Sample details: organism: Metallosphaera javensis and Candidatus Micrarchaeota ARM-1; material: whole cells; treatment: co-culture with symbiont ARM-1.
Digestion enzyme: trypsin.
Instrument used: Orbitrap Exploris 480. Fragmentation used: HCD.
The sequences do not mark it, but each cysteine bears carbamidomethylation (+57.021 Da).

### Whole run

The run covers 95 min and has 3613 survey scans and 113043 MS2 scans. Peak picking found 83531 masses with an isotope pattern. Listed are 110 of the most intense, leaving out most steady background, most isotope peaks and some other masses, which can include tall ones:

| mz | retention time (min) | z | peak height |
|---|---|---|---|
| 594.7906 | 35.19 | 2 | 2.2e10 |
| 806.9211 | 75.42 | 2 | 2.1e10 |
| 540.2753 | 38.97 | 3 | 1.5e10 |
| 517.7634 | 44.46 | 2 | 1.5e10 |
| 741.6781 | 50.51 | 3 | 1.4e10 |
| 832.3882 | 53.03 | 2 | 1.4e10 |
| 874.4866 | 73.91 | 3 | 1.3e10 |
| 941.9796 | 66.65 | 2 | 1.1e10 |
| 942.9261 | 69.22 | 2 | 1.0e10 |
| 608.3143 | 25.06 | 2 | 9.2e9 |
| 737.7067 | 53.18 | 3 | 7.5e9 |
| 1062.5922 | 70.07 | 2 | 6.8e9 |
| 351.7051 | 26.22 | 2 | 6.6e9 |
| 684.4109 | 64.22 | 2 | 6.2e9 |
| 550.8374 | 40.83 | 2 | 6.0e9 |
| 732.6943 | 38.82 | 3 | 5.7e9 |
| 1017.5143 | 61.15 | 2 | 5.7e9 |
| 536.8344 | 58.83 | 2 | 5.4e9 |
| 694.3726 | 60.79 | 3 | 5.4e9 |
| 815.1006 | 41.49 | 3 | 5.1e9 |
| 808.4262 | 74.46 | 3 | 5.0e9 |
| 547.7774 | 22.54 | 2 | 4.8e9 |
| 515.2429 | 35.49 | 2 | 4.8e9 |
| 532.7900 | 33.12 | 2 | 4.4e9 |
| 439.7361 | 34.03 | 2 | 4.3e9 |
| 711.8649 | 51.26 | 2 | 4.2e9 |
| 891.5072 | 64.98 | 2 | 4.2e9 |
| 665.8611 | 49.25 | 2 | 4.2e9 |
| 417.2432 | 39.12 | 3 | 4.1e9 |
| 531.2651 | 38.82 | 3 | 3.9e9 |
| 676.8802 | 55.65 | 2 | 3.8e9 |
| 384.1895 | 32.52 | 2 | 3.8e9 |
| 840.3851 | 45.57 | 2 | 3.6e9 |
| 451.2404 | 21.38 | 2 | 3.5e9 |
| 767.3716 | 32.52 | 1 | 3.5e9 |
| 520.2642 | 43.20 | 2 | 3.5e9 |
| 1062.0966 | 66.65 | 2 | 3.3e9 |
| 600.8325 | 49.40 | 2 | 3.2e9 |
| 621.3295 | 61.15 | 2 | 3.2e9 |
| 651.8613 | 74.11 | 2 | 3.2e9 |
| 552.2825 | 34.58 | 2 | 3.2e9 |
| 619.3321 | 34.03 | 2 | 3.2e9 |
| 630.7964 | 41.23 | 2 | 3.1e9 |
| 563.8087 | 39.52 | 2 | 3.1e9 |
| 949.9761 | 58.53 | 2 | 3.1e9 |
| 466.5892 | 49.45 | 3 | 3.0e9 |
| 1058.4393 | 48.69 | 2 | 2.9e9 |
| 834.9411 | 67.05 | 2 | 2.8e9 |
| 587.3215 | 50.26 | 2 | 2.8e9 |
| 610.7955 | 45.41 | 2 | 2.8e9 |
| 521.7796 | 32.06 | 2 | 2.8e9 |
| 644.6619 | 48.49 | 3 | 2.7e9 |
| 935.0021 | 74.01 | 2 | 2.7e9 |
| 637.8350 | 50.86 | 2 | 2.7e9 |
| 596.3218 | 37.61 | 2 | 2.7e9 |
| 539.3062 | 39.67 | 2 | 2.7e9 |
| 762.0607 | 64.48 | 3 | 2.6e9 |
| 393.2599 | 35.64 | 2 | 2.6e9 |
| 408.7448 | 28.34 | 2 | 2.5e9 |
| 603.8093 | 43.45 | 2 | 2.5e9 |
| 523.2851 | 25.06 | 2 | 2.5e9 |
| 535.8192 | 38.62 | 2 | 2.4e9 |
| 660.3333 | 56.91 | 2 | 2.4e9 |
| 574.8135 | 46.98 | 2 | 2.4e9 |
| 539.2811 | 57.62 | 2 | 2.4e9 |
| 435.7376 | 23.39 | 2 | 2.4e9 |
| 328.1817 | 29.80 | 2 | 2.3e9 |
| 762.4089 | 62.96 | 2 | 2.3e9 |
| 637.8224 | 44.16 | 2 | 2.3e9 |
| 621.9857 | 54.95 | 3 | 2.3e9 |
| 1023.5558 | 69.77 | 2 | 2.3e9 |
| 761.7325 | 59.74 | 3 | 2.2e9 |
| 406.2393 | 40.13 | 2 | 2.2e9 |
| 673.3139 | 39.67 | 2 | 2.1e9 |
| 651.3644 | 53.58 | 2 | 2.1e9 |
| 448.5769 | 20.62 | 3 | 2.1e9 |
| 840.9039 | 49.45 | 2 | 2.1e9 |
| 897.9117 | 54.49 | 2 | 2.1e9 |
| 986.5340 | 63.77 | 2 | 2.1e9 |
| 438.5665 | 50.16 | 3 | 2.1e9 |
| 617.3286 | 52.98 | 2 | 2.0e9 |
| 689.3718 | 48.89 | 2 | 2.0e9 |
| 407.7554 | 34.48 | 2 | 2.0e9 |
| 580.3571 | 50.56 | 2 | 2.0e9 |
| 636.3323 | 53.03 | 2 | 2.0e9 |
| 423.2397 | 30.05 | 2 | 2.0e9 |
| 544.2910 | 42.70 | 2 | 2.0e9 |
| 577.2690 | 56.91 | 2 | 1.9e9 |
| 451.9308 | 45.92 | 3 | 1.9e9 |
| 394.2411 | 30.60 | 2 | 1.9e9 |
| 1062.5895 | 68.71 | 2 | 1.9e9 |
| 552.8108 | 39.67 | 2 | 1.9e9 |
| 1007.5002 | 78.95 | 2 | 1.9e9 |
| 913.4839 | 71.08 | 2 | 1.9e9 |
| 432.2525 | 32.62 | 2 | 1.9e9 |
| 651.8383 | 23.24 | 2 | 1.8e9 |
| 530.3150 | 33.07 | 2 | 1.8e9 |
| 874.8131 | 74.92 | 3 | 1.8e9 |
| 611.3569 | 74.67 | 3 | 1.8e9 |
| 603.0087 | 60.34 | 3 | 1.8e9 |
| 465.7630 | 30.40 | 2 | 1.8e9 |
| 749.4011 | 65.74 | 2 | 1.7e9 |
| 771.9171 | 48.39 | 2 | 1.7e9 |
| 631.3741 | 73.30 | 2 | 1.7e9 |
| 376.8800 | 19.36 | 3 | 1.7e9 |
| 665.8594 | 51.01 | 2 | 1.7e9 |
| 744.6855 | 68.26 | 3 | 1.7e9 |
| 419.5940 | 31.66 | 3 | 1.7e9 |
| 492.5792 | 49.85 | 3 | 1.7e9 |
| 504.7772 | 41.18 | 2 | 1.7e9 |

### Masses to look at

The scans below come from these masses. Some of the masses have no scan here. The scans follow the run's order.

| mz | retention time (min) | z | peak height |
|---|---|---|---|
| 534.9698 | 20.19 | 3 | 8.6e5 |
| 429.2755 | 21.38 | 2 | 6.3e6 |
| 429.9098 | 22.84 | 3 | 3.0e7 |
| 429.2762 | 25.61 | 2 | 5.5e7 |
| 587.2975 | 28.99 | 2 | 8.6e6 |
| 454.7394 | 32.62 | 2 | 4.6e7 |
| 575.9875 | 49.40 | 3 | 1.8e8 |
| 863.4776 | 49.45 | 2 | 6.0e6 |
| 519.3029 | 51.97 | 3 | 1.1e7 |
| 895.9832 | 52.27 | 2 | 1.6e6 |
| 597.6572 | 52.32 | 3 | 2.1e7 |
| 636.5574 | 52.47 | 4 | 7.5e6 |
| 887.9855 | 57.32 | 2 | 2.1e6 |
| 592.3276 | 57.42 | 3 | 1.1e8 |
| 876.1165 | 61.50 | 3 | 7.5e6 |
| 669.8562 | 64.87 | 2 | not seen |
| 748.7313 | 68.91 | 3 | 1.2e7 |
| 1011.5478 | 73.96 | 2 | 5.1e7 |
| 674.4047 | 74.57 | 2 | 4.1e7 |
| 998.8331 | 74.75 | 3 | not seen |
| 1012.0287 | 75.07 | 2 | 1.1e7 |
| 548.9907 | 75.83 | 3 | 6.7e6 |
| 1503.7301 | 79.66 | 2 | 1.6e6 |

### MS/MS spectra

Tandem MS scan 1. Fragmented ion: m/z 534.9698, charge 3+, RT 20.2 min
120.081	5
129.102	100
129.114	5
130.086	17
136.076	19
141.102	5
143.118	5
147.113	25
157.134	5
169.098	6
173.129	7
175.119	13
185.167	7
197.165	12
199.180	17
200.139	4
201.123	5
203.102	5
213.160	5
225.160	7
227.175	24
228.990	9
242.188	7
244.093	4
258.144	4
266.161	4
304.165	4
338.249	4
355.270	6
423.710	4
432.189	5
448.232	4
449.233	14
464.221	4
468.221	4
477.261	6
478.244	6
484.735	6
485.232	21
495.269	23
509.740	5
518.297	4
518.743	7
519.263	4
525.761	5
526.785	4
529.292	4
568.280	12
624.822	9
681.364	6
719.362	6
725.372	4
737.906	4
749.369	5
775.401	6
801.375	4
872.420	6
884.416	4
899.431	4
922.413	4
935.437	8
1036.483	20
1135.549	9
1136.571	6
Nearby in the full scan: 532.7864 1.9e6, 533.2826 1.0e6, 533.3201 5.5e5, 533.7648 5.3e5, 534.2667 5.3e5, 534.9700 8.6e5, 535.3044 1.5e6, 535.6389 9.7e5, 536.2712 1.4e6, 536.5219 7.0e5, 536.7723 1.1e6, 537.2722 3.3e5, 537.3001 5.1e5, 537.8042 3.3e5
Fragment assignments:
- y1 +K, 147.113
- y4 +PNH, 495.269
- y6 +SH, 719.362
- y8 +SE, 935.437
- y8²⁺, 468.221
- y9 +T, 1036.483
- y9²⁺, 518.743
- y10 +V, 1135.549
- y10²⁺, 568.280
- y11²⁺ +L, 624.822
- y12²⁺ +I, 681.364
- y13²⁺ +L, 737.906
- b2 +KL, 242.188
- b3 +I, 355.270
- y1-H2O, 129.102
- y1-NH3, 130.086
- y2-H2O, 266.161
- y4-H2O, 477.261
- y4-NH3, 478.244
- y9-H2O²⁺, 509.740
- b2-NH3, 225.160
- b3-NH3, 338.249
- prec-NH3³⁺, 529.292
Likeliest peptide: KLILVTSESHPNHK (prob. 0.99)

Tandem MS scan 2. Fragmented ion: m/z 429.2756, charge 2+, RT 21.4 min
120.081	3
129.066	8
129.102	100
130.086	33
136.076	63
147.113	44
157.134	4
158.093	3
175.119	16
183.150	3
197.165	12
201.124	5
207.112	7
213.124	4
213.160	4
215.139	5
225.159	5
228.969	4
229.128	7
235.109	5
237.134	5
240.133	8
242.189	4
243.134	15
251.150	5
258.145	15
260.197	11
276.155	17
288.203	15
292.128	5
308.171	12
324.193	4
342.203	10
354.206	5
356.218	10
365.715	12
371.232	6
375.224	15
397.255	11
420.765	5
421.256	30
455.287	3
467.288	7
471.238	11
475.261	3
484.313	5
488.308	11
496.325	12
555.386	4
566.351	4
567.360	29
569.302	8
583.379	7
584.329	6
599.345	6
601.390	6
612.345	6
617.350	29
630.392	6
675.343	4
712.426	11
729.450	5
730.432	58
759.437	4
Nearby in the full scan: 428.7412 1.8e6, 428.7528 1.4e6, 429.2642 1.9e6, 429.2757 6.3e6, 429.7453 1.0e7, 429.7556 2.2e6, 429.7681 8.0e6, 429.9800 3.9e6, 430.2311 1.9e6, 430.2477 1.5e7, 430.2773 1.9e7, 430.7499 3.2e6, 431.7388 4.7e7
Fragment assignments:
- y1 +K, 147.113
- y2 +I, 260.197
- y3 +D, 375.224
- y4 +I, 488.308
- y5 +I, 601.390
- y7 +GA, 729.450
- y1-H2O, 129.102
- y1-NH3, 130.086
- y2-H2O, 242.189
- y5-H2O, 583.379
- y7-NH3, 712.426
- b3-NH3, 240.133
- prec-NH3²⁺, 420.765
- IID internal, 342.203
- IIDI internal, 455.287
Likeliest peptide: KGAIIDIK (prob. 0.99)

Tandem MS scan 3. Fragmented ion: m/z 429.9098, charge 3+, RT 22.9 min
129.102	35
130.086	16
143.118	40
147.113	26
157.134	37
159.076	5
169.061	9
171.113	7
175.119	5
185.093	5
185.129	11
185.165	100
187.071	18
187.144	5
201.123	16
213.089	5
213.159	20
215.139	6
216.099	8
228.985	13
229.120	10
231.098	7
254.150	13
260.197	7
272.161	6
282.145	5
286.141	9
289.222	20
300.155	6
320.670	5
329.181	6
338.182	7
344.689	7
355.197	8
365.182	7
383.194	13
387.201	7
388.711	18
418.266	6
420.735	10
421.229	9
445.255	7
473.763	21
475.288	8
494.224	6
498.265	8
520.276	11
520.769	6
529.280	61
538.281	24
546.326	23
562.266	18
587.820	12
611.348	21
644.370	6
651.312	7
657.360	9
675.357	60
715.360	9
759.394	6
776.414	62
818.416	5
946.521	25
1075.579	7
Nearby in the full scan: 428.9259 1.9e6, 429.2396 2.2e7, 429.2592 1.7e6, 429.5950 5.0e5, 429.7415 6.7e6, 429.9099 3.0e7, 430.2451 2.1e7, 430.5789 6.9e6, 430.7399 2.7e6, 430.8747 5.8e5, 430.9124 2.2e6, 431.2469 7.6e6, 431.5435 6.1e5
Fragment assignments:
- y1 +R, 175.119
- y2 +Y, 338.182
- y6²⁺, 445.255
- y7 +G, 946.521
- y7²⁺, 473.763
- y8²⁺ +E, 538.281
- y9²⁺ +V, 587.820
- b2 +IV, 213.159
- y8-H2O²⁺, 529.280
- a2, 185.165
- VEG internal, 286.141
Likeliest peptide: IVEGYFLKYR (prob. 0.55)

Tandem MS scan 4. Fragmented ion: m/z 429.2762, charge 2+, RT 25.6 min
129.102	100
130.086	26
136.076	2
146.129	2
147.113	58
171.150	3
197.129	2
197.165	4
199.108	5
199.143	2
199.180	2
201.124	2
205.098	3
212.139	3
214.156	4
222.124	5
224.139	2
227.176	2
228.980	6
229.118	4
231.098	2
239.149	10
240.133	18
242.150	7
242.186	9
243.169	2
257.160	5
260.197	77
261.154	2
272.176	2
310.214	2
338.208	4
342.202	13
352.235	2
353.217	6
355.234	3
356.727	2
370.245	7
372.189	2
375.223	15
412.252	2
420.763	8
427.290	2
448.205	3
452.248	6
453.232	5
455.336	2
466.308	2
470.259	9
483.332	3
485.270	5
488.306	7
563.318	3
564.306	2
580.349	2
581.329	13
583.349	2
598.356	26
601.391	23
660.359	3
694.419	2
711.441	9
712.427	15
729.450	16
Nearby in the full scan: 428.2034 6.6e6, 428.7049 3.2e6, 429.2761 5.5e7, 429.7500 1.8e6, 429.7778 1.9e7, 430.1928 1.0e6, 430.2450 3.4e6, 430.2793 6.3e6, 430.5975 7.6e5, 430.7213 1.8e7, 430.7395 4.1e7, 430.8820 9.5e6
The same precursor as scan 2, but 4 min later. Recurring here: that scan's y1, y2, y3, y4, y5 and y7.
Fragment assignments:
- y1 +K, 147.113
- y2 +I, 260.197
- y3 +D, 375.223
- y4 +I, 488.306
- y5 +I, 601.391
- y7 +GA, 729.450
- b3 +KGA, 257.160
- b4 +I, 370.245
- b5 +I, 483.332
- b6 +D, 598.356
- b7 +I, 711.441
- y1-H2O, 129.102
- y1-NH3, 130.086
- y2-H2O, 242.186
- y2-NH3, 243.169
- y7-NH3, 712.427
- b3-H2O, 239.149
- b3-NH3, 240.133
- b4-H2O, 352.235
- b4-NH3, 353.217
- b6-H2O, 580.349
- b6-NH3, 581.329
- b7-NH3, 694.419
- a5, 455.336
- prec-NH3²⁺, 420.763
- II-CO internal, 199.180
- ID-CO internal, 201.124
- II internal, 227.176
- ID internal, 229.118
- GAI internal, 242.150
- IID internal, 342.202
- GAII internal, 355.234
Likeliest peptide: KGAIIDIK (prob. 0.99)

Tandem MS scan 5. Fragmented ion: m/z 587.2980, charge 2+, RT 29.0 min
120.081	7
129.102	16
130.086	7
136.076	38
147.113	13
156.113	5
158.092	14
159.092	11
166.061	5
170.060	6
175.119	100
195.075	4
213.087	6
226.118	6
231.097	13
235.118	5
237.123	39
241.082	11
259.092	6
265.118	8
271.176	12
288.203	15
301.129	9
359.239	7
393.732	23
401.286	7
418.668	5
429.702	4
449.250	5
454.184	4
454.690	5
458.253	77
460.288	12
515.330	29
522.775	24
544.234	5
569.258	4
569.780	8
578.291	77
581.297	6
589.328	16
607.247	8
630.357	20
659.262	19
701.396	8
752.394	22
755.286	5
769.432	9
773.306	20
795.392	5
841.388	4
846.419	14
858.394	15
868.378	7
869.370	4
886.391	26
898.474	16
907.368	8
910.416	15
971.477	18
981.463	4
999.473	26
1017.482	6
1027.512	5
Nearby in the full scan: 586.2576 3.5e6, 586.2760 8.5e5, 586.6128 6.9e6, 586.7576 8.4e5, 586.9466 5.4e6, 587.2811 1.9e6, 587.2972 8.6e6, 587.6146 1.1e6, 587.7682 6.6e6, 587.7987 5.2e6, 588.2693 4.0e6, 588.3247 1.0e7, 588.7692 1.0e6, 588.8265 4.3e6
Fragment assignments:
- y1 +R, 175.119
- y2 +L, 288.203
- y3 +I, 401.286
- y4 +N, 515.330
- y5 +D, 630.357
- y6²⁺ +R, 393.732
- y7²⁺ +E, 458.253
- y8²⁺ +E, 522.775
- b2 +EE, 259.092
- b4 +ER, 544.234
- b5 +D, 659.262
- b6 +N, 773.306
- b7 +I, 886.391
- b8 +L, 999.473
- y1-NH3, 158.092
- y2-NH3, 271.176
- y6-NH3, 769.432
- y7-NH3, 898.474
- y7-H2O²⁺, 449.250
- y8-NH3, 1027.512
- b2-H2O, 241.082
- b7-H2O, 868.378
- b7-NH3, 869.370
- b8-H2O, 981.463
- a2, 231.097
- a7, 858.394
- a8, 971.477
- prec-H2O²⁺, 578.291
Likeliest peptide: EEERDNILR (prob. 0.99)

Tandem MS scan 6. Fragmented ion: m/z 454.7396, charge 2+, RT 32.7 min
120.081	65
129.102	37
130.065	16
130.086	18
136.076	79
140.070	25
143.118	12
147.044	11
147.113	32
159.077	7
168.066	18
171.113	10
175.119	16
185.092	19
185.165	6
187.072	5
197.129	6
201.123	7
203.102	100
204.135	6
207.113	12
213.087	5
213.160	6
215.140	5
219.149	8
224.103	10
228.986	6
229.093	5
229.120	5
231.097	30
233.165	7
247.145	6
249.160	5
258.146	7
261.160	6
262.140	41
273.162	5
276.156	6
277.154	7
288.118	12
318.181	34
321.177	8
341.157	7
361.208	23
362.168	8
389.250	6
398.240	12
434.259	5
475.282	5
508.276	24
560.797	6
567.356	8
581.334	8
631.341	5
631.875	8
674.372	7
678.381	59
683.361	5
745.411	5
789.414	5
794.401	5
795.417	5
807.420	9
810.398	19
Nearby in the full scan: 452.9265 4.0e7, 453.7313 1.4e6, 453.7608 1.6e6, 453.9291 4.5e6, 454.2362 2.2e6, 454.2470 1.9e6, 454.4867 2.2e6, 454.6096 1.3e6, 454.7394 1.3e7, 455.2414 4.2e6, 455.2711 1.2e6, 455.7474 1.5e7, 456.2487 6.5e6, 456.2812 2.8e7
Fragment assignments:
- y1 +K, 147.113
- y2 +D, 262.140
- y3 +V, 361.208
- y4 +F, 508.276
- y6 +GL, 678.381
- y7 +E, 807.420
- b2 +TE, 231.097
- b3 +G, 288.118
- y1-H2O, 129.102
- y1-NH3, 130.086
- y7-H2O, 789.414
- b2-H2O, 213.087
- a2, 203.102
- GL-CO internal, 143.118
- EG-CO internal, 159.077
- GL internal, 171.113
- EG internal, 187.072
- FV-CO internal, 219.149
- LF-CO internal, 233.165
- FV internal, 247.145
- LF internal, 261.160
- GLF internal, 318.181
- FVD internal, 362.168
- imm F, 120.081
Likeliest peptide: TEGLFVDK (prob. 0.99)

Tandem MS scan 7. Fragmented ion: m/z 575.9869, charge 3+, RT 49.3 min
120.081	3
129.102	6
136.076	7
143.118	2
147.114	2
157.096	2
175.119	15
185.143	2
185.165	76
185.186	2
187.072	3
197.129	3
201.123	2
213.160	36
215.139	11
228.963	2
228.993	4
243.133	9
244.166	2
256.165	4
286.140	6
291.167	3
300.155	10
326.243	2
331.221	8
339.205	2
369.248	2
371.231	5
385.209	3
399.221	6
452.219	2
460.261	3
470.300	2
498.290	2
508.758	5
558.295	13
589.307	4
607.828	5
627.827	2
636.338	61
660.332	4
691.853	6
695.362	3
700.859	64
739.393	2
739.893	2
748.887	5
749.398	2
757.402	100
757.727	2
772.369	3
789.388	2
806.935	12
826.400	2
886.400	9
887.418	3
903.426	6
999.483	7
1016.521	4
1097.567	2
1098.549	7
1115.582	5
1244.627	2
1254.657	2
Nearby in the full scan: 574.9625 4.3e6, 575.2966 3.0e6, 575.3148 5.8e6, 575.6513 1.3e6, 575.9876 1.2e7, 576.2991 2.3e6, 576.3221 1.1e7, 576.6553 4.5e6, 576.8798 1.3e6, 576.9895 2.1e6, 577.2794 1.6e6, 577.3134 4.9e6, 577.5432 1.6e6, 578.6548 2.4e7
Fragment assignments:
- y1 +R, 175.119
- y2 +R, 331.221
- y3 +E, 460.261
- y4 +E, 589.307
- y6 +AE, 789.388
- y7 +N, 903.426
- y7²⁺, 452.219
- y8 +L, 1016.521
- y8²⁺, 508.758
- y9 +V, 1115.582
- y9²⁺, 558.295
- y10²⁺ +V, 607.828
- y11²⁺ +G, 636.338
- y12²⁺ +E, 700.859
- y13²⁺ +I, 757.402
- y14²⁺ +V, 806.935
- b2 +LV, 213.160
- b3 +I, 326.243
- y6-NH3, 772.369
- y7-NH3, 886.400
- y8-NH3, 999.483
- y9-H2O, 1097.567
- y9-NH3, 1098.549
- y11-NH3, 1254.657
- y11-NH3²⁺, 627.827
- y12-H2O²⁺, 691.853
- y13-NH3²⁺, 748.887
- a2, 185.165
- GV-CO internal, 129.102
- GV internal, 157.096
- EG internal, 187.072
- IE-CO internal, 215.139
- IE internal, 243.133
- GVV internal, 256.165
- EGV internal, 286.140
- IEG internal, 300.155
- GVVL internal, 369.248
- EGVV internal, 385.209
- VIEG internal, 399.221
Likeliest peptide: LVIEGVVLNAEEERR (prob. 0.99)

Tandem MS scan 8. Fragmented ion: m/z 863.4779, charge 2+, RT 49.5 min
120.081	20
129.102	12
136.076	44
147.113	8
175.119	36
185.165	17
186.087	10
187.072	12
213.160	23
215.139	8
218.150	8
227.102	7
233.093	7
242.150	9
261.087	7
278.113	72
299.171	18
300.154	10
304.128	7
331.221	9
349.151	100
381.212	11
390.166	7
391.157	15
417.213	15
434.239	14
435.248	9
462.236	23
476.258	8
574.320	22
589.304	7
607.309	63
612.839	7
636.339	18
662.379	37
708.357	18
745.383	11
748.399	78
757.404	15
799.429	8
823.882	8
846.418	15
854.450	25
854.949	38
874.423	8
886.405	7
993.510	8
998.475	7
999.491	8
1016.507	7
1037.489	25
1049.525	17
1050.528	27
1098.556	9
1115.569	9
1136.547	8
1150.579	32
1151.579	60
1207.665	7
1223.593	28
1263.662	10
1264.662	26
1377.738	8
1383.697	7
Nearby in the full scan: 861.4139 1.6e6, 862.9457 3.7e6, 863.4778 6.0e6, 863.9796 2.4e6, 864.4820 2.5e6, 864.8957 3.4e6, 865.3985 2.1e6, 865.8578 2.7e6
The same neutral mass as scan 7, at another charge and at about the same time. Shared peaks include that scan's b2, y1, y2, y4, y8, y9, y11²⁺ and y13²⁺.
Fragment assignments:
- y1 +R, 175.119
- y2 +R, 331.221
- y4 +EE, 589.304
- y8, 1016.507
- y9 +V, 1115.569
- y11²⁺ +GV, 636.339
- y13²⁺ +IE, 757.404
- b2 +LV, 213.160
- y7-NH3, 886.405
- y8-NH3, 999.491
- y9-NH3, 1098.556
- y12-NH3, 1383.697
- y13-H2O²⁺, 748.399
- b13-H2O, 1377.738
- a2, 185.165
- LNA internal, 299.171
- IEG internal, 300.154
Likeliest peptide: LVIEGVVLNAEEERR (prob. 0.99)
Looks chimeric with: YNALITGGNITPEYAK [z=2] - y1 147.113, y2 218.150, b2 278.113, b3 349.151, y3 381.212, b4 462.236, y5 607.309, y6 708.357, y10 1049.525, y11 1150.579, y12 1263.662

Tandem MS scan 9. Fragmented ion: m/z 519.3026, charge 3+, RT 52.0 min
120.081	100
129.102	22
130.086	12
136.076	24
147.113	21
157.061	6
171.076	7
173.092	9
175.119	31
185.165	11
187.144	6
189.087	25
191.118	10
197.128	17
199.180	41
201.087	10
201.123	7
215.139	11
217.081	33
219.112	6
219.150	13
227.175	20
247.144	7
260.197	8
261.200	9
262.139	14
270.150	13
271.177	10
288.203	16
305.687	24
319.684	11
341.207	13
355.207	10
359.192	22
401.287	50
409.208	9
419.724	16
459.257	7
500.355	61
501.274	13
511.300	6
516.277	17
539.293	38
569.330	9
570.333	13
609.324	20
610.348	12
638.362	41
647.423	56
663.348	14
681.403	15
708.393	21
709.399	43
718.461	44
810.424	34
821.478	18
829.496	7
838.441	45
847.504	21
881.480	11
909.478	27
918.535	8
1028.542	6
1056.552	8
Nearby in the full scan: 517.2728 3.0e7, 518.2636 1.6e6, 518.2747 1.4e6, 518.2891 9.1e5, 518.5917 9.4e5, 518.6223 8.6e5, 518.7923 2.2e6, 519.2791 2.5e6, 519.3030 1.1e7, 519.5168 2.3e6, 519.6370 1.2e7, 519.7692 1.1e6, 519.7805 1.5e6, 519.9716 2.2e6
Fragment assignments:
- y1 +R, 175.119
- y2 +L, 288.203
- y3 +I, 401.287
- y4 +V, 500.355
- y5 +F, 647.423
- y6 +A, 718.461
- y7 +E, 847.504
- y8 +A, 918.535
- b2 +PV, 197.128
- b5 +RGE, 539.293
- b5²⁺, 270.150
- b6 +V, 638.362
- b6²⁺, 319.684
- b7 +A, 709.399
- b7²⁺, 355.207
- b8 +E, 838.441
- b8²⁺, 419.724
- b9 +A, 909.478
- b10 +F, 1056.552
- y2-NH3, 271.177
- y7-H2O, 829.496
- a5, 511.300
- a7, 681.403
- a9, 881.480
- AE-CO internal, 173.092
- AF-CO internal, 191.118
- IL-CO internal, 199.180
- AE internal, 201.087
- AF internal, 219.112
- FV-CO internal, 219.150
- IL internal, 227.175
- FV internal, 247.144
- imm F, 120.081
Likeliest peptide: PVRGEVAEAFVILR (prob. 0.99)

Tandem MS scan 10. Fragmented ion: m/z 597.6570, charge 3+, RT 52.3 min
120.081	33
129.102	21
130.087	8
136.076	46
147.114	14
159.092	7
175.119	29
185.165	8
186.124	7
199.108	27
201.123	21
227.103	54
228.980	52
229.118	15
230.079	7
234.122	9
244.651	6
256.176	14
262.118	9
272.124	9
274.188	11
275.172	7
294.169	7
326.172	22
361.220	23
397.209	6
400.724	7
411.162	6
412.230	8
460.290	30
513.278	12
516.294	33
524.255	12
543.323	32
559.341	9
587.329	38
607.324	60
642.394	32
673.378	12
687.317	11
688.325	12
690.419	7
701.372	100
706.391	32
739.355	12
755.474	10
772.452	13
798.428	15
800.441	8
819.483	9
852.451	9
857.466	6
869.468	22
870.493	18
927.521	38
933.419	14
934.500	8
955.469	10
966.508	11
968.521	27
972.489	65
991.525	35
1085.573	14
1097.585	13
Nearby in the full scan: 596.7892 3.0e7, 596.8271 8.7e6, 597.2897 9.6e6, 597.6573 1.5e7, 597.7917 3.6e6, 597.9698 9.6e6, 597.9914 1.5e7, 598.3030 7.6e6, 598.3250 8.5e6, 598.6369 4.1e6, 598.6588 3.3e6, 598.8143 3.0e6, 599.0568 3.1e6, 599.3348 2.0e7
Fragment assignments:
- y1 +R, 175.119
- y2 +V, 274.188
- y3 +S, 361.220
- y4 +V, 460.290
- y5 +M(+15.99), 607.324
- y6 +V, 706.391
- y7 +L, 819.483
- y8 +D, 934.500
- y9 +G, 991.525
- b2 +RV, 256.176
- b4 +PY, 516.294
- b5 +A, 587.329
- b5²⁺, 294.169
- b6 +N, 701.372
- b7 +V, 800.441
- b7²⁺, 400.724
- b8 +G, 857.466
- b9 +D, 972.489
- b10 +L, 1085.573
- y5-CH4SO, 543.323
- y6-CH4SO, 642.394
- y7-CH4SO, 755.474
- y9-CH4SO, 927.521
- b2-NH3²⁺, 120.081
- b9-NH3, 955.469
- a6, 673.378
- a7, 772.452
- DL-CO internal, 201.123
- DL internal, 229.118
- VGD internal, 272.124
- imm Y, 136.076
Likeliest peptide: RVPYANVGDLVM(+15.99)VSVR (prob. 0.99)

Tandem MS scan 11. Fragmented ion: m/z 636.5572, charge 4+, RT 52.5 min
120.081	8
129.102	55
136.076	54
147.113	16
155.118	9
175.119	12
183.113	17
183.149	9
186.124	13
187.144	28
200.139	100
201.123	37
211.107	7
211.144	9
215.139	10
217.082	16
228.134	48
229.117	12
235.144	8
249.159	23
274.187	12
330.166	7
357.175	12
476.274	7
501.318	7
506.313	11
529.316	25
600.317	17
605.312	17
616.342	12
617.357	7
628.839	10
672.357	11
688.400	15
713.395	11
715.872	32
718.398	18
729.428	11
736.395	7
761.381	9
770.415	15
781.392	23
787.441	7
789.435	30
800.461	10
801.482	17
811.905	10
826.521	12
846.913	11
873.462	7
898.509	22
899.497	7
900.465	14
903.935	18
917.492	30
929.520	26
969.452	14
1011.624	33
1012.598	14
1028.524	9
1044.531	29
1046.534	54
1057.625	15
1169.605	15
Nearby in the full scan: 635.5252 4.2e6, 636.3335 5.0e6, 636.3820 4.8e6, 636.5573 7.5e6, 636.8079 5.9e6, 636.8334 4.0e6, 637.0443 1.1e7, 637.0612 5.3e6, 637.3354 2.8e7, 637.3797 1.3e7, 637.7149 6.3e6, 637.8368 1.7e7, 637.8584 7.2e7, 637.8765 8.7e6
Fragment assignments:
- y1 +R, 175.119
- y2 +V, 274.187
- y6, 736.395
- y7 +H, 873.462
- y11²⁺, 628.839
- y12²⁺ +S, 672.357
- y13²⁺ +S, 715.872
- y14²⁺ +M, 781.392
- y15²⁺ +M, 846.913
- y16²⁺ +N, 903.935
- y17²⁺ +M, 969.452
- a2, 249.159
- SEL internal, 330.166
- imm Y, 136.076
Likeliest peptide: IYSELMNMMSSGPSK(+14.02)HYVAEVR (prob. 0.80)

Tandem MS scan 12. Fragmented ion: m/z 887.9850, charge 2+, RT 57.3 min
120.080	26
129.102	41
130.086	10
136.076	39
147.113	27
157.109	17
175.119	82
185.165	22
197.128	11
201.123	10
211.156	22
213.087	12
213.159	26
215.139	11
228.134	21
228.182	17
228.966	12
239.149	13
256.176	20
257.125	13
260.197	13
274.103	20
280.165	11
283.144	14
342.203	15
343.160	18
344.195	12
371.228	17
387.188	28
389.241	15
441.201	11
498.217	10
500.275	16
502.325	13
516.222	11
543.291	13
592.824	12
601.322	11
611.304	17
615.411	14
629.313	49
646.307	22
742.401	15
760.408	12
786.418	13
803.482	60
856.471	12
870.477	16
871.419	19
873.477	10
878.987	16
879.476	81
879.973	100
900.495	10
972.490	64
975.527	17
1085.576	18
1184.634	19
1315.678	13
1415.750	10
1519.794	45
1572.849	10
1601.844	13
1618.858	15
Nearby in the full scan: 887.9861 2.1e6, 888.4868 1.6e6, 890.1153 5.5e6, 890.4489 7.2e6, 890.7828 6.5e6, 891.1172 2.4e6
Relative to scan 10, this peptide measures about 15.99 Da lighter. Recurring here: that scan's b2, b9, b10 and y1. Moved by the same mass: scan 10's y7 to 803.482, y9 to 975.527.
Fragment assignments:
- y1 +R, 175.119
- y7, 803.482
- y9 +GD, 975.527
- y14, 1519.794
- y14²⁺, 760.408
- y15 +V, 1618.858
- b2 +RV, 256.176
- b9, 972.490
- b10 +L, 1085.576
- b10²⁺, 543.291
- b11 +V, 1184.634
- b11²⁺, 592.824
- b12 +M, 1315.678
- y1-H2O, 157.109
- y3-NH3, 344.195
- y8-H2O, 900.495
- y15-NH3, 1601.844
- b2-NH3, 239.149
- a2, 228.182
- prec-H2O²⁺, 878.987
- prec-NH3²⁺, 879.476
- LV-CO internal, 185.165
- VP internal, 197.128
- LV internal, 213.159
- imm Y, 136.076
- prec-NH3²⁺ M+1, 879.973
Likeliest peptide: RVPYANVGDLVMVSVR (prob. 0.99)

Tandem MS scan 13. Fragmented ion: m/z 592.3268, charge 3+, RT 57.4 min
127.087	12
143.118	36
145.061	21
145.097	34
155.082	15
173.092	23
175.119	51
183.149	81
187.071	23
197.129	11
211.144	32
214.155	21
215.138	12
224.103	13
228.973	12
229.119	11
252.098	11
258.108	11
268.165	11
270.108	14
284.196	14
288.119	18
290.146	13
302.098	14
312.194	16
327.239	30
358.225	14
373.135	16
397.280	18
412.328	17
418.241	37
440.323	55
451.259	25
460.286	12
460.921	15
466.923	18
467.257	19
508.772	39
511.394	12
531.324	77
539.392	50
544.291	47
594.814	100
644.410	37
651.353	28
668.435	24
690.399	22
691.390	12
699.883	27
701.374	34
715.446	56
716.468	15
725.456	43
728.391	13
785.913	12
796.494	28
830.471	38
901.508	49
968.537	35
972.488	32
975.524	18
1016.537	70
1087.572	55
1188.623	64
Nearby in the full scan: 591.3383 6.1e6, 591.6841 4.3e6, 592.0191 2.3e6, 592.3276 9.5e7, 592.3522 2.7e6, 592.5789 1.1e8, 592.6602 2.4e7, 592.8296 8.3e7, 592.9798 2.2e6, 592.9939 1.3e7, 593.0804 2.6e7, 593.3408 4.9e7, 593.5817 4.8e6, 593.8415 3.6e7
The same neutral mass as scan 12, in a different charge state and at about the same time. Shared peaks include that scan's b9, y1 and y9.
Fragment assignments:
- y1 +R, 175.119
- y4 +VSV, 460.286
- y6 +VM, 690.399
- y9 +GDL, 975.524
- y11 +NV, 1188.623
- y11²⁺, 594.814
- b6, 701.374
- b9 +VGD, 972.488
Likeliest peptide: RVPYANVGDLVMVSVR (prob. 0.90)

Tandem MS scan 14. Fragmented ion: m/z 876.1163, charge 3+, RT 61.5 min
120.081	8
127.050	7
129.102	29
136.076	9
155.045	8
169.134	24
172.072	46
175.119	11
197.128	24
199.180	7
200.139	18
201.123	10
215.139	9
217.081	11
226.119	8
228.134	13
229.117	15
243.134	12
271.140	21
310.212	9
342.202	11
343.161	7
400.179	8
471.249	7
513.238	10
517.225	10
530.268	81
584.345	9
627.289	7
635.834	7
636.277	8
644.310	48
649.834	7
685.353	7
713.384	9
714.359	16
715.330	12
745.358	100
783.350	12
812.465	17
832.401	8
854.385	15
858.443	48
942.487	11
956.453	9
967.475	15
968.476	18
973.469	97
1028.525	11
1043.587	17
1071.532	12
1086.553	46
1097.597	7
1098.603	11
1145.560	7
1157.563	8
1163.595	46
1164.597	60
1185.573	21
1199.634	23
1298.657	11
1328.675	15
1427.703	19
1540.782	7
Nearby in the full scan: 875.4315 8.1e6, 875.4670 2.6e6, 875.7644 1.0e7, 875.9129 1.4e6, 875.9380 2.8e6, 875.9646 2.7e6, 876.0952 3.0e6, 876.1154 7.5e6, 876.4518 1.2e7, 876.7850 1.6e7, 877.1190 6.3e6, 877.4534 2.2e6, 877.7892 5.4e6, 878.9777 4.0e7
Fragment assignments:
- y1 +R, 175.119
- y5, 530.268
- y6 +N, 644.310
- y7 +T, 745.358
- y8 +I, 858.443
- y9 +D, 973.469
- y10 +L, 1086.553
- y11 +L, 1199.634
- y12 +E, 1328.675
- b2 +GN, 172.072
- b3 +V, 271.140
- b4 +E, 400.179
- b7 +TDV, 715.330
- b9 +KV, 942.487
- b10 +E, 1071.532
- b11 +N, 1185.573
- b12 +I, 1298.657
- b12²⁺, 649.834
- b13 +E, 1427.703
- b13²⁺, 714.359
- b14 +L, 1540.782
- y5-NH3, 513.238
- y6-NH3, 627.289
- b2-NH3, 155.045
- IT-H2O internal, 197.128
- NI-CO internal, 200.139
- VE-CO internal, 201.123
- IT internal, 215.139
- TD internal, 217.081
- NI internal, 228.134
- VE internal, 229.117
- IE internal, 243.134
- LLD internal, 342.202
- NVE internal, 343.161
Likeliest peptide: GNVETDVKVENIELLDITNPSGNR (prob. 0.99)

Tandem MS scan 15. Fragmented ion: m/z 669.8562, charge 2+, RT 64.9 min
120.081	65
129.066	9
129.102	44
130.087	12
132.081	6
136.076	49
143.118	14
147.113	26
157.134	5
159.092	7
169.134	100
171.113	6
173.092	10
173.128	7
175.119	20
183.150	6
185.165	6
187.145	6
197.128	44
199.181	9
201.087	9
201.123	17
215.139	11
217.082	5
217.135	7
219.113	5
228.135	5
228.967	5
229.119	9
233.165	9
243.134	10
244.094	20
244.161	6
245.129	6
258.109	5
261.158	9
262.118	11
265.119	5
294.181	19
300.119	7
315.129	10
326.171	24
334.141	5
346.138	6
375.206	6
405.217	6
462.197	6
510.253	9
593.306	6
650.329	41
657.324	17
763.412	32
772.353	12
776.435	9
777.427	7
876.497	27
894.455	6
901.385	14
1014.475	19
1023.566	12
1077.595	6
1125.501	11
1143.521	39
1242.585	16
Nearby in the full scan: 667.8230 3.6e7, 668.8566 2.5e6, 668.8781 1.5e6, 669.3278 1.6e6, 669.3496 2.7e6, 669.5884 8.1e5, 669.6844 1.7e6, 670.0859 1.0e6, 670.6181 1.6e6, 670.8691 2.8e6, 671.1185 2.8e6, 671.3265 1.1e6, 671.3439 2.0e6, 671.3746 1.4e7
Fragment assignments:
- y1 +R, 175.119
- y5, 593.306
- y6 +G, 650.329
- y7 +I, 763.412
- y8 +L, 876.497
- y9 +F, 1023.566
- b2 +GA, 129.066
- b3 +D, 244.094
- b4 +A, 315.129
- b5 +F, 462.197
- ADA internal, 258.109
- DAF internal, 334.141
- imm F, 120.081
Likeliest peptide: GADAFLIGSSLMR selected as M+1 (prob. 0.90)

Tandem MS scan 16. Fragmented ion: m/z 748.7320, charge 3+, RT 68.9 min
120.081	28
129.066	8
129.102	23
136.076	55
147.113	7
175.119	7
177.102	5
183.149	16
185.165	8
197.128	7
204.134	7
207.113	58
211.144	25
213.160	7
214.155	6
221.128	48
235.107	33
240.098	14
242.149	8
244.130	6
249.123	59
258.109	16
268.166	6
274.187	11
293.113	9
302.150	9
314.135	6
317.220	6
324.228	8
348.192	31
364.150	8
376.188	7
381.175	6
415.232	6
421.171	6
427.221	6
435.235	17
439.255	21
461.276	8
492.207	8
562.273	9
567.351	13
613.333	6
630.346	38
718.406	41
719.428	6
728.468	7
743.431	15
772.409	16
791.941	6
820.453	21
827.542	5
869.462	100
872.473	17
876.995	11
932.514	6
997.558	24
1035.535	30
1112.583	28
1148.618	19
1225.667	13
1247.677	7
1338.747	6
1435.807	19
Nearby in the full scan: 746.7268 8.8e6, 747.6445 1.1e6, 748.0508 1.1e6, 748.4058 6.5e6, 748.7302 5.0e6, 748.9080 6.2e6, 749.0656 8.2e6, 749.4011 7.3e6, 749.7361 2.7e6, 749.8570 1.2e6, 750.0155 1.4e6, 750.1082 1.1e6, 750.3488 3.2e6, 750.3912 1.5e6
Fragment assignments:
- y1 +R, 175.119
- y5, 562.273
- y7 +PI, 772.409
- y8 +P, 869.462
- y8²⁺, 435.235
- y9 +K, 997.558
- y10 +D, 1112.583
- y11 +I, 1225.667
- y11²⁺, 613.333
- y12 +L, 1338.747
- y13 +P, 1435.807
- y13²⁺, 718.406
- y14²⁺ +F, 791.941
- y15²⁺ +G, 820.453
- y16²⁺ +I, 876.995
- b2 +AY, 235.107
- b3 +E, 364.150
- b4 +Q, 492.207
- b19²⁺, 1035.535
- y17-NH3²⁺, 932.514
- a2, 207.113
- PL-CO internal, 183.149
- PL internal, 211.144
- QI-CO internal, 214.155
- EQ-H2O internal, 240.098
- QI internal, 242.149
- DK internal, 244.130
- EQ internal, 258.109
- PIG internal, 268.166
- YE internal, 293.113
- GFP internal, 302.150
- PLI internal, 324.228
- IGFP internal, 415.232
- YEQ internal, 421.171
- PLID internal, 439.255
- PLIDK internal, 567.351
- imm F, 120.081
- imm Y, 136.076
Likeliest peptide: AYEQIGFPLIDKPPIGSWGR (prob. 0.99)

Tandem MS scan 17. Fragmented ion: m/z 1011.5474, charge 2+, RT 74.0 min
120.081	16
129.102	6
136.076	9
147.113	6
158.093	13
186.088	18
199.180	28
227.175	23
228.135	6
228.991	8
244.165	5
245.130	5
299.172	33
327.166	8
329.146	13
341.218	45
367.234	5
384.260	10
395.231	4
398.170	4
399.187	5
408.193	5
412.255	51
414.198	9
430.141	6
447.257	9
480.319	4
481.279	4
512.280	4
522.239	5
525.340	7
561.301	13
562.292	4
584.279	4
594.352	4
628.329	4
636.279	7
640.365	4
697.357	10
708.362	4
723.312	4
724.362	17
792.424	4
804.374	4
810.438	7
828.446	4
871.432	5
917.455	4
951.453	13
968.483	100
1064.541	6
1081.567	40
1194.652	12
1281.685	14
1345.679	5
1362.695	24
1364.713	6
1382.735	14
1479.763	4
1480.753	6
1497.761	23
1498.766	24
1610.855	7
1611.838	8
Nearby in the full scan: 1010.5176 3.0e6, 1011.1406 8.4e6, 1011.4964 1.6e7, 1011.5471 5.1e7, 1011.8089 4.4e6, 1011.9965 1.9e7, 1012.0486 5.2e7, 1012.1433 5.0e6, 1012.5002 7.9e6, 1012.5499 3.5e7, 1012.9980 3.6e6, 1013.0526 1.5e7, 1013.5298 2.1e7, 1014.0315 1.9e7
Fragment assignments:
- y1 +K, 147.113
- y4 +NSV, 447.257
- y5 +N, 561.301
- y6 +Y, 724.362
- y7 +F, 871.432
- y8 +P, 968.483
- y9 +L, 1081.567
- y10 +I, 1194.652
- y11 +S, 1281.685
- y12 +T, 1382.735
- y13 +D, 1497.761
- y14 +I, 1610.855
- b2 +LI, 227.175
- b3 +N, 341.218
- b4 +A, 412.255
- b5 +I, 525.340
- b6 +D, 640.365
- b8 +TS, 828.446
- y1-H2O, 129.102
- y8-NH3, 951.453
- y9-NH3, 1064.541
- y12-H2O, 1364.713
- b4-NH3, 395.231
- b8-H2O, 810.438
- a2, 199.180
- a4, 384.260
- NA-CO internal, 158.093
- NA internal, 186.088
- IN internal, 228.135
- PF internal, 245.130
- INA internal, 299.172
- PFY internal, 408.193
- NAID internal, 414.198
- PFYN internal, 522.239
- PFYNN internal, 636.279
- PFYNNS internal, 723.312
- imm F, 120.081
- imm Y, 136.076
- y13 M+1, 1498.766
Likeliest peptide: LINAIDTSILPFYNNSVK (prob. 0.99)

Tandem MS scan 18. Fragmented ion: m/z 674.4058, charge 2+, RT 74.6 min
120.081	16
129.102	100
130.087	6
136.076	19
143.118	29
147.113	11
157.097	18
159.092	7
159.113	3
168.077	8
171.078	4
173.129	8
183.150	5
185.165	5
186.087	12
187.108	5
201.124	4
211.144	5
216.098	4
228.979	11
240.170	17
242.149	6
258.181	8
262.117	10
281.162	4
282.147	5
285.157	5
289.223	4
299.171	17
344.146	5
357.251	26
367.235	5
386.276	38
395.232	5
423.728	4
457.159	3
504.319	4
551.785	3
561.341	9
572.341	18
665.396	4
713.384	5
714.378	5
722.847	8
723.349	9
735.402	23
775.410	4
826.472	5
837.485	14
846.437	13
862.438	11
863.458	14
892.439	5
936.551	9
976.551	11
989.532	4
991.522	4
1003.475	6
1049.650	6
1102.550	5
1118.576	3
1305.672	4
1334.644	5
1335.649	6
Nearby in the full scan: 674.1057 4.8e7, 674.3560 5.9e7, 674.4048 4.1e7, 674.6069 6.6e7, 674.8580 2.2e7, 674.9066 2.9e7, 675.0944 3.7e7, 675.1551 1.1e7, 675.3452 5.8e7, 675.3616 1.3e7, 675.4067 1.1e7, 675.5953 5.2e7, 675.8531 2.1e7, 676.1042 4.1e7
Fragment assignments:
- y1 +K, 147.113
- y3 +PL, 357.251
- y4 +F, 504.319
- y5 +G, 561.341
- y7 +YI, 837.485
- y8 +V, 936.551
- y9 +L, 1049.650
- b2 +QG, 186.087
- b3 +I, 299.171
- y1-H2O, 129.102
- y1-NH3, 130.087
- b2-H2O, 168.077
- b3-H2O, 281.162
- b3-NH3, 282.147
- b4-NH3, 395.232
- b8-H2O, 826.472
- prec-H2O²⁺, 665.396
- imm F, 120.081
- imm Y, 136.076
Likeliest peptide: QGILVYIGFPLK (prob. 0.99)

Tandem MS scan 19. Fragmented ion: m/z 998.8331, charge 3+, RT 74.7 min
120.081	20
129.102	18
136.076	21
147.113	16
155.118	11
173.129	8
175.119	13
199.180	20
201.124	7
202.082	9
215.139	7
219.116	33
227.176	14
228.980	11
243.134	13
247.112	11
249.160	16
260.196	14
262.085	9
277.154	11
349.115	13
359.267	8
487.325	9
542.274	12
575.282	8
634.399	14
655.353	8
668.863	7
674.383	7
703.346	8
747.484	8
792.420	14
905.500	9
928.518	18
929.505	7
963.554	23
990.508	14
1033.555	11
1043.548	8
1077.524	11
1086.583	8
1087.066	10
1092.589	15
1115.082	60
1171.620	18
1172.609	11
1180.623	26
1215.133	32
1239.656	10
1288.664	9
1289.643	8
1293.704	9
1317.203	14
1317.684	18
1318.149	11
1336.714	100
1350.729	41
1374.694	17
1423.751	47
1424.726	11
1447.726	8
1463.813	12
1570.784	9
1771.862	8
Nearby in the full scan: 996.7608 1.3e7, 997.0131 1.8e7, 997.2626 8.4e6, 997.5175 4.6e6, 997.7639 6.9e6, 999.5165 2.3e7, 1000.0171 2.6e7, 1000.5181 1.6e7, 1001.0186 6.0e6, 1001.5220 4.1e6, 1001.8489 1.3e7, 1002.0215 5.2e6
Fragment assignments:
- y1 +R, 175.119
- y6, 674.383
- y17²⁺, 928.518
- y21²⁺, 1115.082
- y22²⁺ +I, 1171.620
- y23²⁺ +S, 1215.133
- y24²⁺ +F, 1288.664
- y26²⁺ +DG, 1374.694
- imm F, 120.081
Likeliest peptide: MIDGFSIGSNDLAQLTLGVDRDSEILGR selected as M+2 (prob. 0.90)

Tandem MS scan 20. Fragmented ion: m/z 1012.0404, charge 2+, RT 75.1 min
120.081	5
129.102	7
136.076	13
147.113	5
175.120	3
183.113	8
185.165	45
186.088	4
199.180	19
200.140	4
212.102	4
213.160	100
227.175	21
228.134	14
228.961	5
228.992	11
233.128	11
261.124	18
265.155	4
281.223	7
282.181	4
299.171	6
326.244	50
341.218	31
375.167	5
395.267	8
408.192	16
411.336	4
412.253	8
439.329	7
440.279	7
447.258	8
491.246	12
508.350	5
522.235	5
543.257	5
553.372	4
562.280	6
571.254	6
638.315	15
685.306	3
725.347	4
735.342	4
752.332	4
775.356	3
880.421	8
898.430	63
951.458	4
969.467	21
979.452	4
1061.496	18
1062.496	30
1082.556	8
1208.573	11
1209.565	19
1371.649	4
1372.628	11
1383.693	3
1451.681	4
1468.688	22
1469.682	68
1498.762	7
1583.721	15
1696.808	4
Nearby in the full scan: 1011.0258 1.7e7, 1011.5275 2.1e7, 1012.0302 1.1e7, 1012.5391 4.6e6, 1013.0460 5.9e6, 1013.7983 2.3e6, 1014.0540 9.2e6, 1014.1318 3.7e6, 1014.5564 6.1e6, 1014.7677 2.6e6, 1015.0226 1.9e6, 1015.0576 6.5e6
Compared with scan 17, this peptide measures about 0.99 Da heavier. Recurring here: scan 17's b2, b3, b4, y1 and y4. Moved by the same mass: that scan's y5 to 562.280, y6 to 725.347, y8 to 969.467, y9 to 1082.556, y12 to 1383.693.
Fragment assignments:
- y1 +K, 147.113
- y4 +NSV, 447.258
- y5 +N(+0.98), 562.280
- y6 +Y, 725.347
- y8 +PF, 969.467
- y9 +L, 1082.556
- y12 +TSI, 1383.693
- y13 +D, 1498.762
- b2 +LI, 227.175
- b3 +N, 341.218
- b4 +A, 412.253
- y1-H2O, 129.102
- y8-H2O, 951.458
- a2, 199.180
- imm F, 120.081
- imm Y, 136.076
Likeliest peptide: LINAIDTSILPFYN(+0.98)NSVK (prob. 0.95)

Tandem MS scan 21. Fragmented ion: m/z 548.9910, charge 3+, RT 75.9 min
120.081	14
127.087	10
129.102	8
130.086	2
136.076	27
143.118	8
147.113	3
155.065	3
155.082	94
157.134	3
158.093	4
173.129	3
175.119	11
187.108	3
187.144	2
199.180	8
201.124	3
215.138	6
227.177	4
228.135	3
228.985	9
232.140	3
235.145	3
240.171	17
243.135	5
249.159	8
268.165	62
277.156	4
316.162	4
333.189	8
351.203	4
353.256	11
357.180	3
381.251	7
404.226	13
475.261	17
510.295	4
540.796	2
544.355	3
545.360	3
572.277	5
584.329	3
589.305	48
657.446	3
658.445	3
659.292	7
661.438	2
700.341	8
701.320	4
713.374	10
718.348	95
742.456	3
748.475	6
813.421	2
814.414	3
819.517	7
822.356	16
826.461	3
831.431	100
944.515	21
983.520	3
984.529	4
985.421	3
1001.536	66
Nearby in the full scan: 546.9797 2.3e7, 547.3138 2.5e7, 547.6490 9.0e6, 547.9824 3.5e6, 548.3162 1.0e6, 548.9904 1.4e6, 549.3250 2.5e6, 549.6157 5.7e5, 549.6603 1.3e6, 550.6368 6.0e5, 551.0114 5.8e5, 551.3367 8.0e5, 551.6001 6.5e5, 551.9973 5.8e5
Fragment assignments:
- y1 +R, 175.119
- y5, 661.438
- y6 +S, 748.475
- y7 +A, 819.517
- b4, 584.329
- b5 +E, 713.374
- b6 +I, 826.461
- b8 +AS, 984.529
- y1-NH3, 158.093
- b2-NH3²⁺, 127.087
- b9-NH3²⁺, 540.796
- imm F, 120.081
Likeliest peptide: RLWQEIASLFLIR (prob. 0.90)

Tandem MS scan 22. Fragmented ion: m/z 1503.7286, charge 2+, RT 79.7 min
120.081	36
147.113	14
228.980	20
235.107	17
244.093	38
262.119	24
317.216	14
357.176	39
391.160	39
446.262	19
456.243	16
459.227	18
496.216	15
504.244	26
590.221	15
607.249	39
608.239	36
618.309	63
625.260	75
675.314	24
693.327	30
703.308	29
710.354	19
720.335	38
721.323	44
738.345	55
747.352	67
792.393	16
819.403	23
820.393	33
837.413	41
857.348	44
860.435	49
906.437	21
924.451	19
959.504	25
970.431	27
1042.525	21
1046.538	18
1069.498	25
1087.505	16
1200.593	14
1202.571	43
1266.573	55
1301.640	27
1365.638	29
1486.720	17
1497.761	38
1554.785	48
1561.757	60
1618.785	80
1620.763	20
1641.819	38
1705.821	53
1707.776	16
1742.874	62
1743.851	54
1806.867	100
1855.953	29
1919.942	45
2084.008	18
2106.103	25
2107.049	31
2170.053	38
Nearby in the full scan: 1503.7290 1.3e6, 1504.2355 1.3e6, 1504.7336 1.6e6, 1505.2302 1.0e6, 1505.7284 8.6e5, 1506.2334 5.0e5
Fragment assignments:
- b2 +SF, 235.107
- b4 +FN, 496.216
- b5 +E, 625.260
- b6 +L, 738.345
- b7 +V, 837.413
- b8 +S, 924.451
- b9 +Y, 1087.505
- b10 +I, 1200.593
- b11 +T, 1301.640
- b15, 1641.819
- b5-H2O, 607.249
- b5-NH3, 608.239
- b6-H2O, 720.335
- b6-NH3, 721.323
- b7-H2O, 819.403
- b7-NH3, 820.393
- b8-H2O, 906.437
- b9-H2O, 1069.498
- a6, 710.354
- NEL internal, 357.176
- FNE internal, 391.160
- NELV internal, 456.243
- MVVE internal, 459.227
- FNEL internal, 504.244
- imm F, 120.081
Likeliest peptide: SFFNELVSYITSGPVVCMVVEGDEAVR selected as M+2 (prob. 0.90)

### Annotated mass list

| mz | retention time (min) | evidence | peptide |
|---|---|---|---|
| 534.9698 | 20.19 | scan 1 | KLILVTSESHPNHK |
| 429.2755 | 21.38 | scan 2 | KGAIIDIK |
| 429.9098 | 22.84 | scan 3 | IVEGYFLKYR (uncertain) |
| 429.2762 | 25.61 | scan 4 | KGAIIDIK |
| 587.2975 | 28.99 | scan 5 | EEERDNILR |
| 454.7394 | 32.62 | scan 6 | TEGLFVDK |
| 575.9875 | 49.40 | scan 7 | LVIEGVVLNAEEERR |
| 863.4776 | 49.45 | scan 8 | LVIEGVVLNAEEERR |
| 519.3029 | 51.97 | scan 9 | PVRGEVAEAFVILR |
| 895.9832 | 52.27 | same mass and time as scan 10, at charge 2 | RVPYANVGDLVM(+15.99)VSVR |
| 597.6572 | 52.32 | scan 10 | RVPYANVGDLVM(+15.99)VSVR |
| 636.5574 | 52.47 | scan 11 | IYSELMNMMSSGPSK(+14.02)HYVAEVR (uncertain) |
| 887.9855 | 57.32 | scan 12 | RVPYANVGDLVMVSVR |
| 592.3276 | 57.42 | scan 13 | RVPYANVGDLVMVSVR |
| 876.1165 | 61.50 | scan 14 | GNVETDVKVENIELLDITNPSGNR |
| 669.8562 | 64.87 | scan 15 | GADAFLIGSSLMR selected as M+1 |
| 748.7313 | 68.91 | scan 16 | AYEQIGFPLIDKPPIGSWGR |
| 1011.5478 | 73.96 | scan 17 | LINAIDTSILPFYNNSVK |
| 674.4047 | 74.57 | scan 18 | QGILVYIGFPLK |
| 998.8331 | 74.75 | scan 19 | MIDGFSIGSNDLAQLTLGVDRDSEILGR selected as M+2 |
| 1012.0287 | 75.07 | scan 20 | LINAIDTSILPFYN(+0.98)NSVK |
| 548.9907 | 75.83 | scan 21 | RLWQEIASLFLIR |
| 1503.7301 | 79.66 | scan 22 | SFFNELVSYITSGPVVCMVVEGDEAVR selected as M+2 |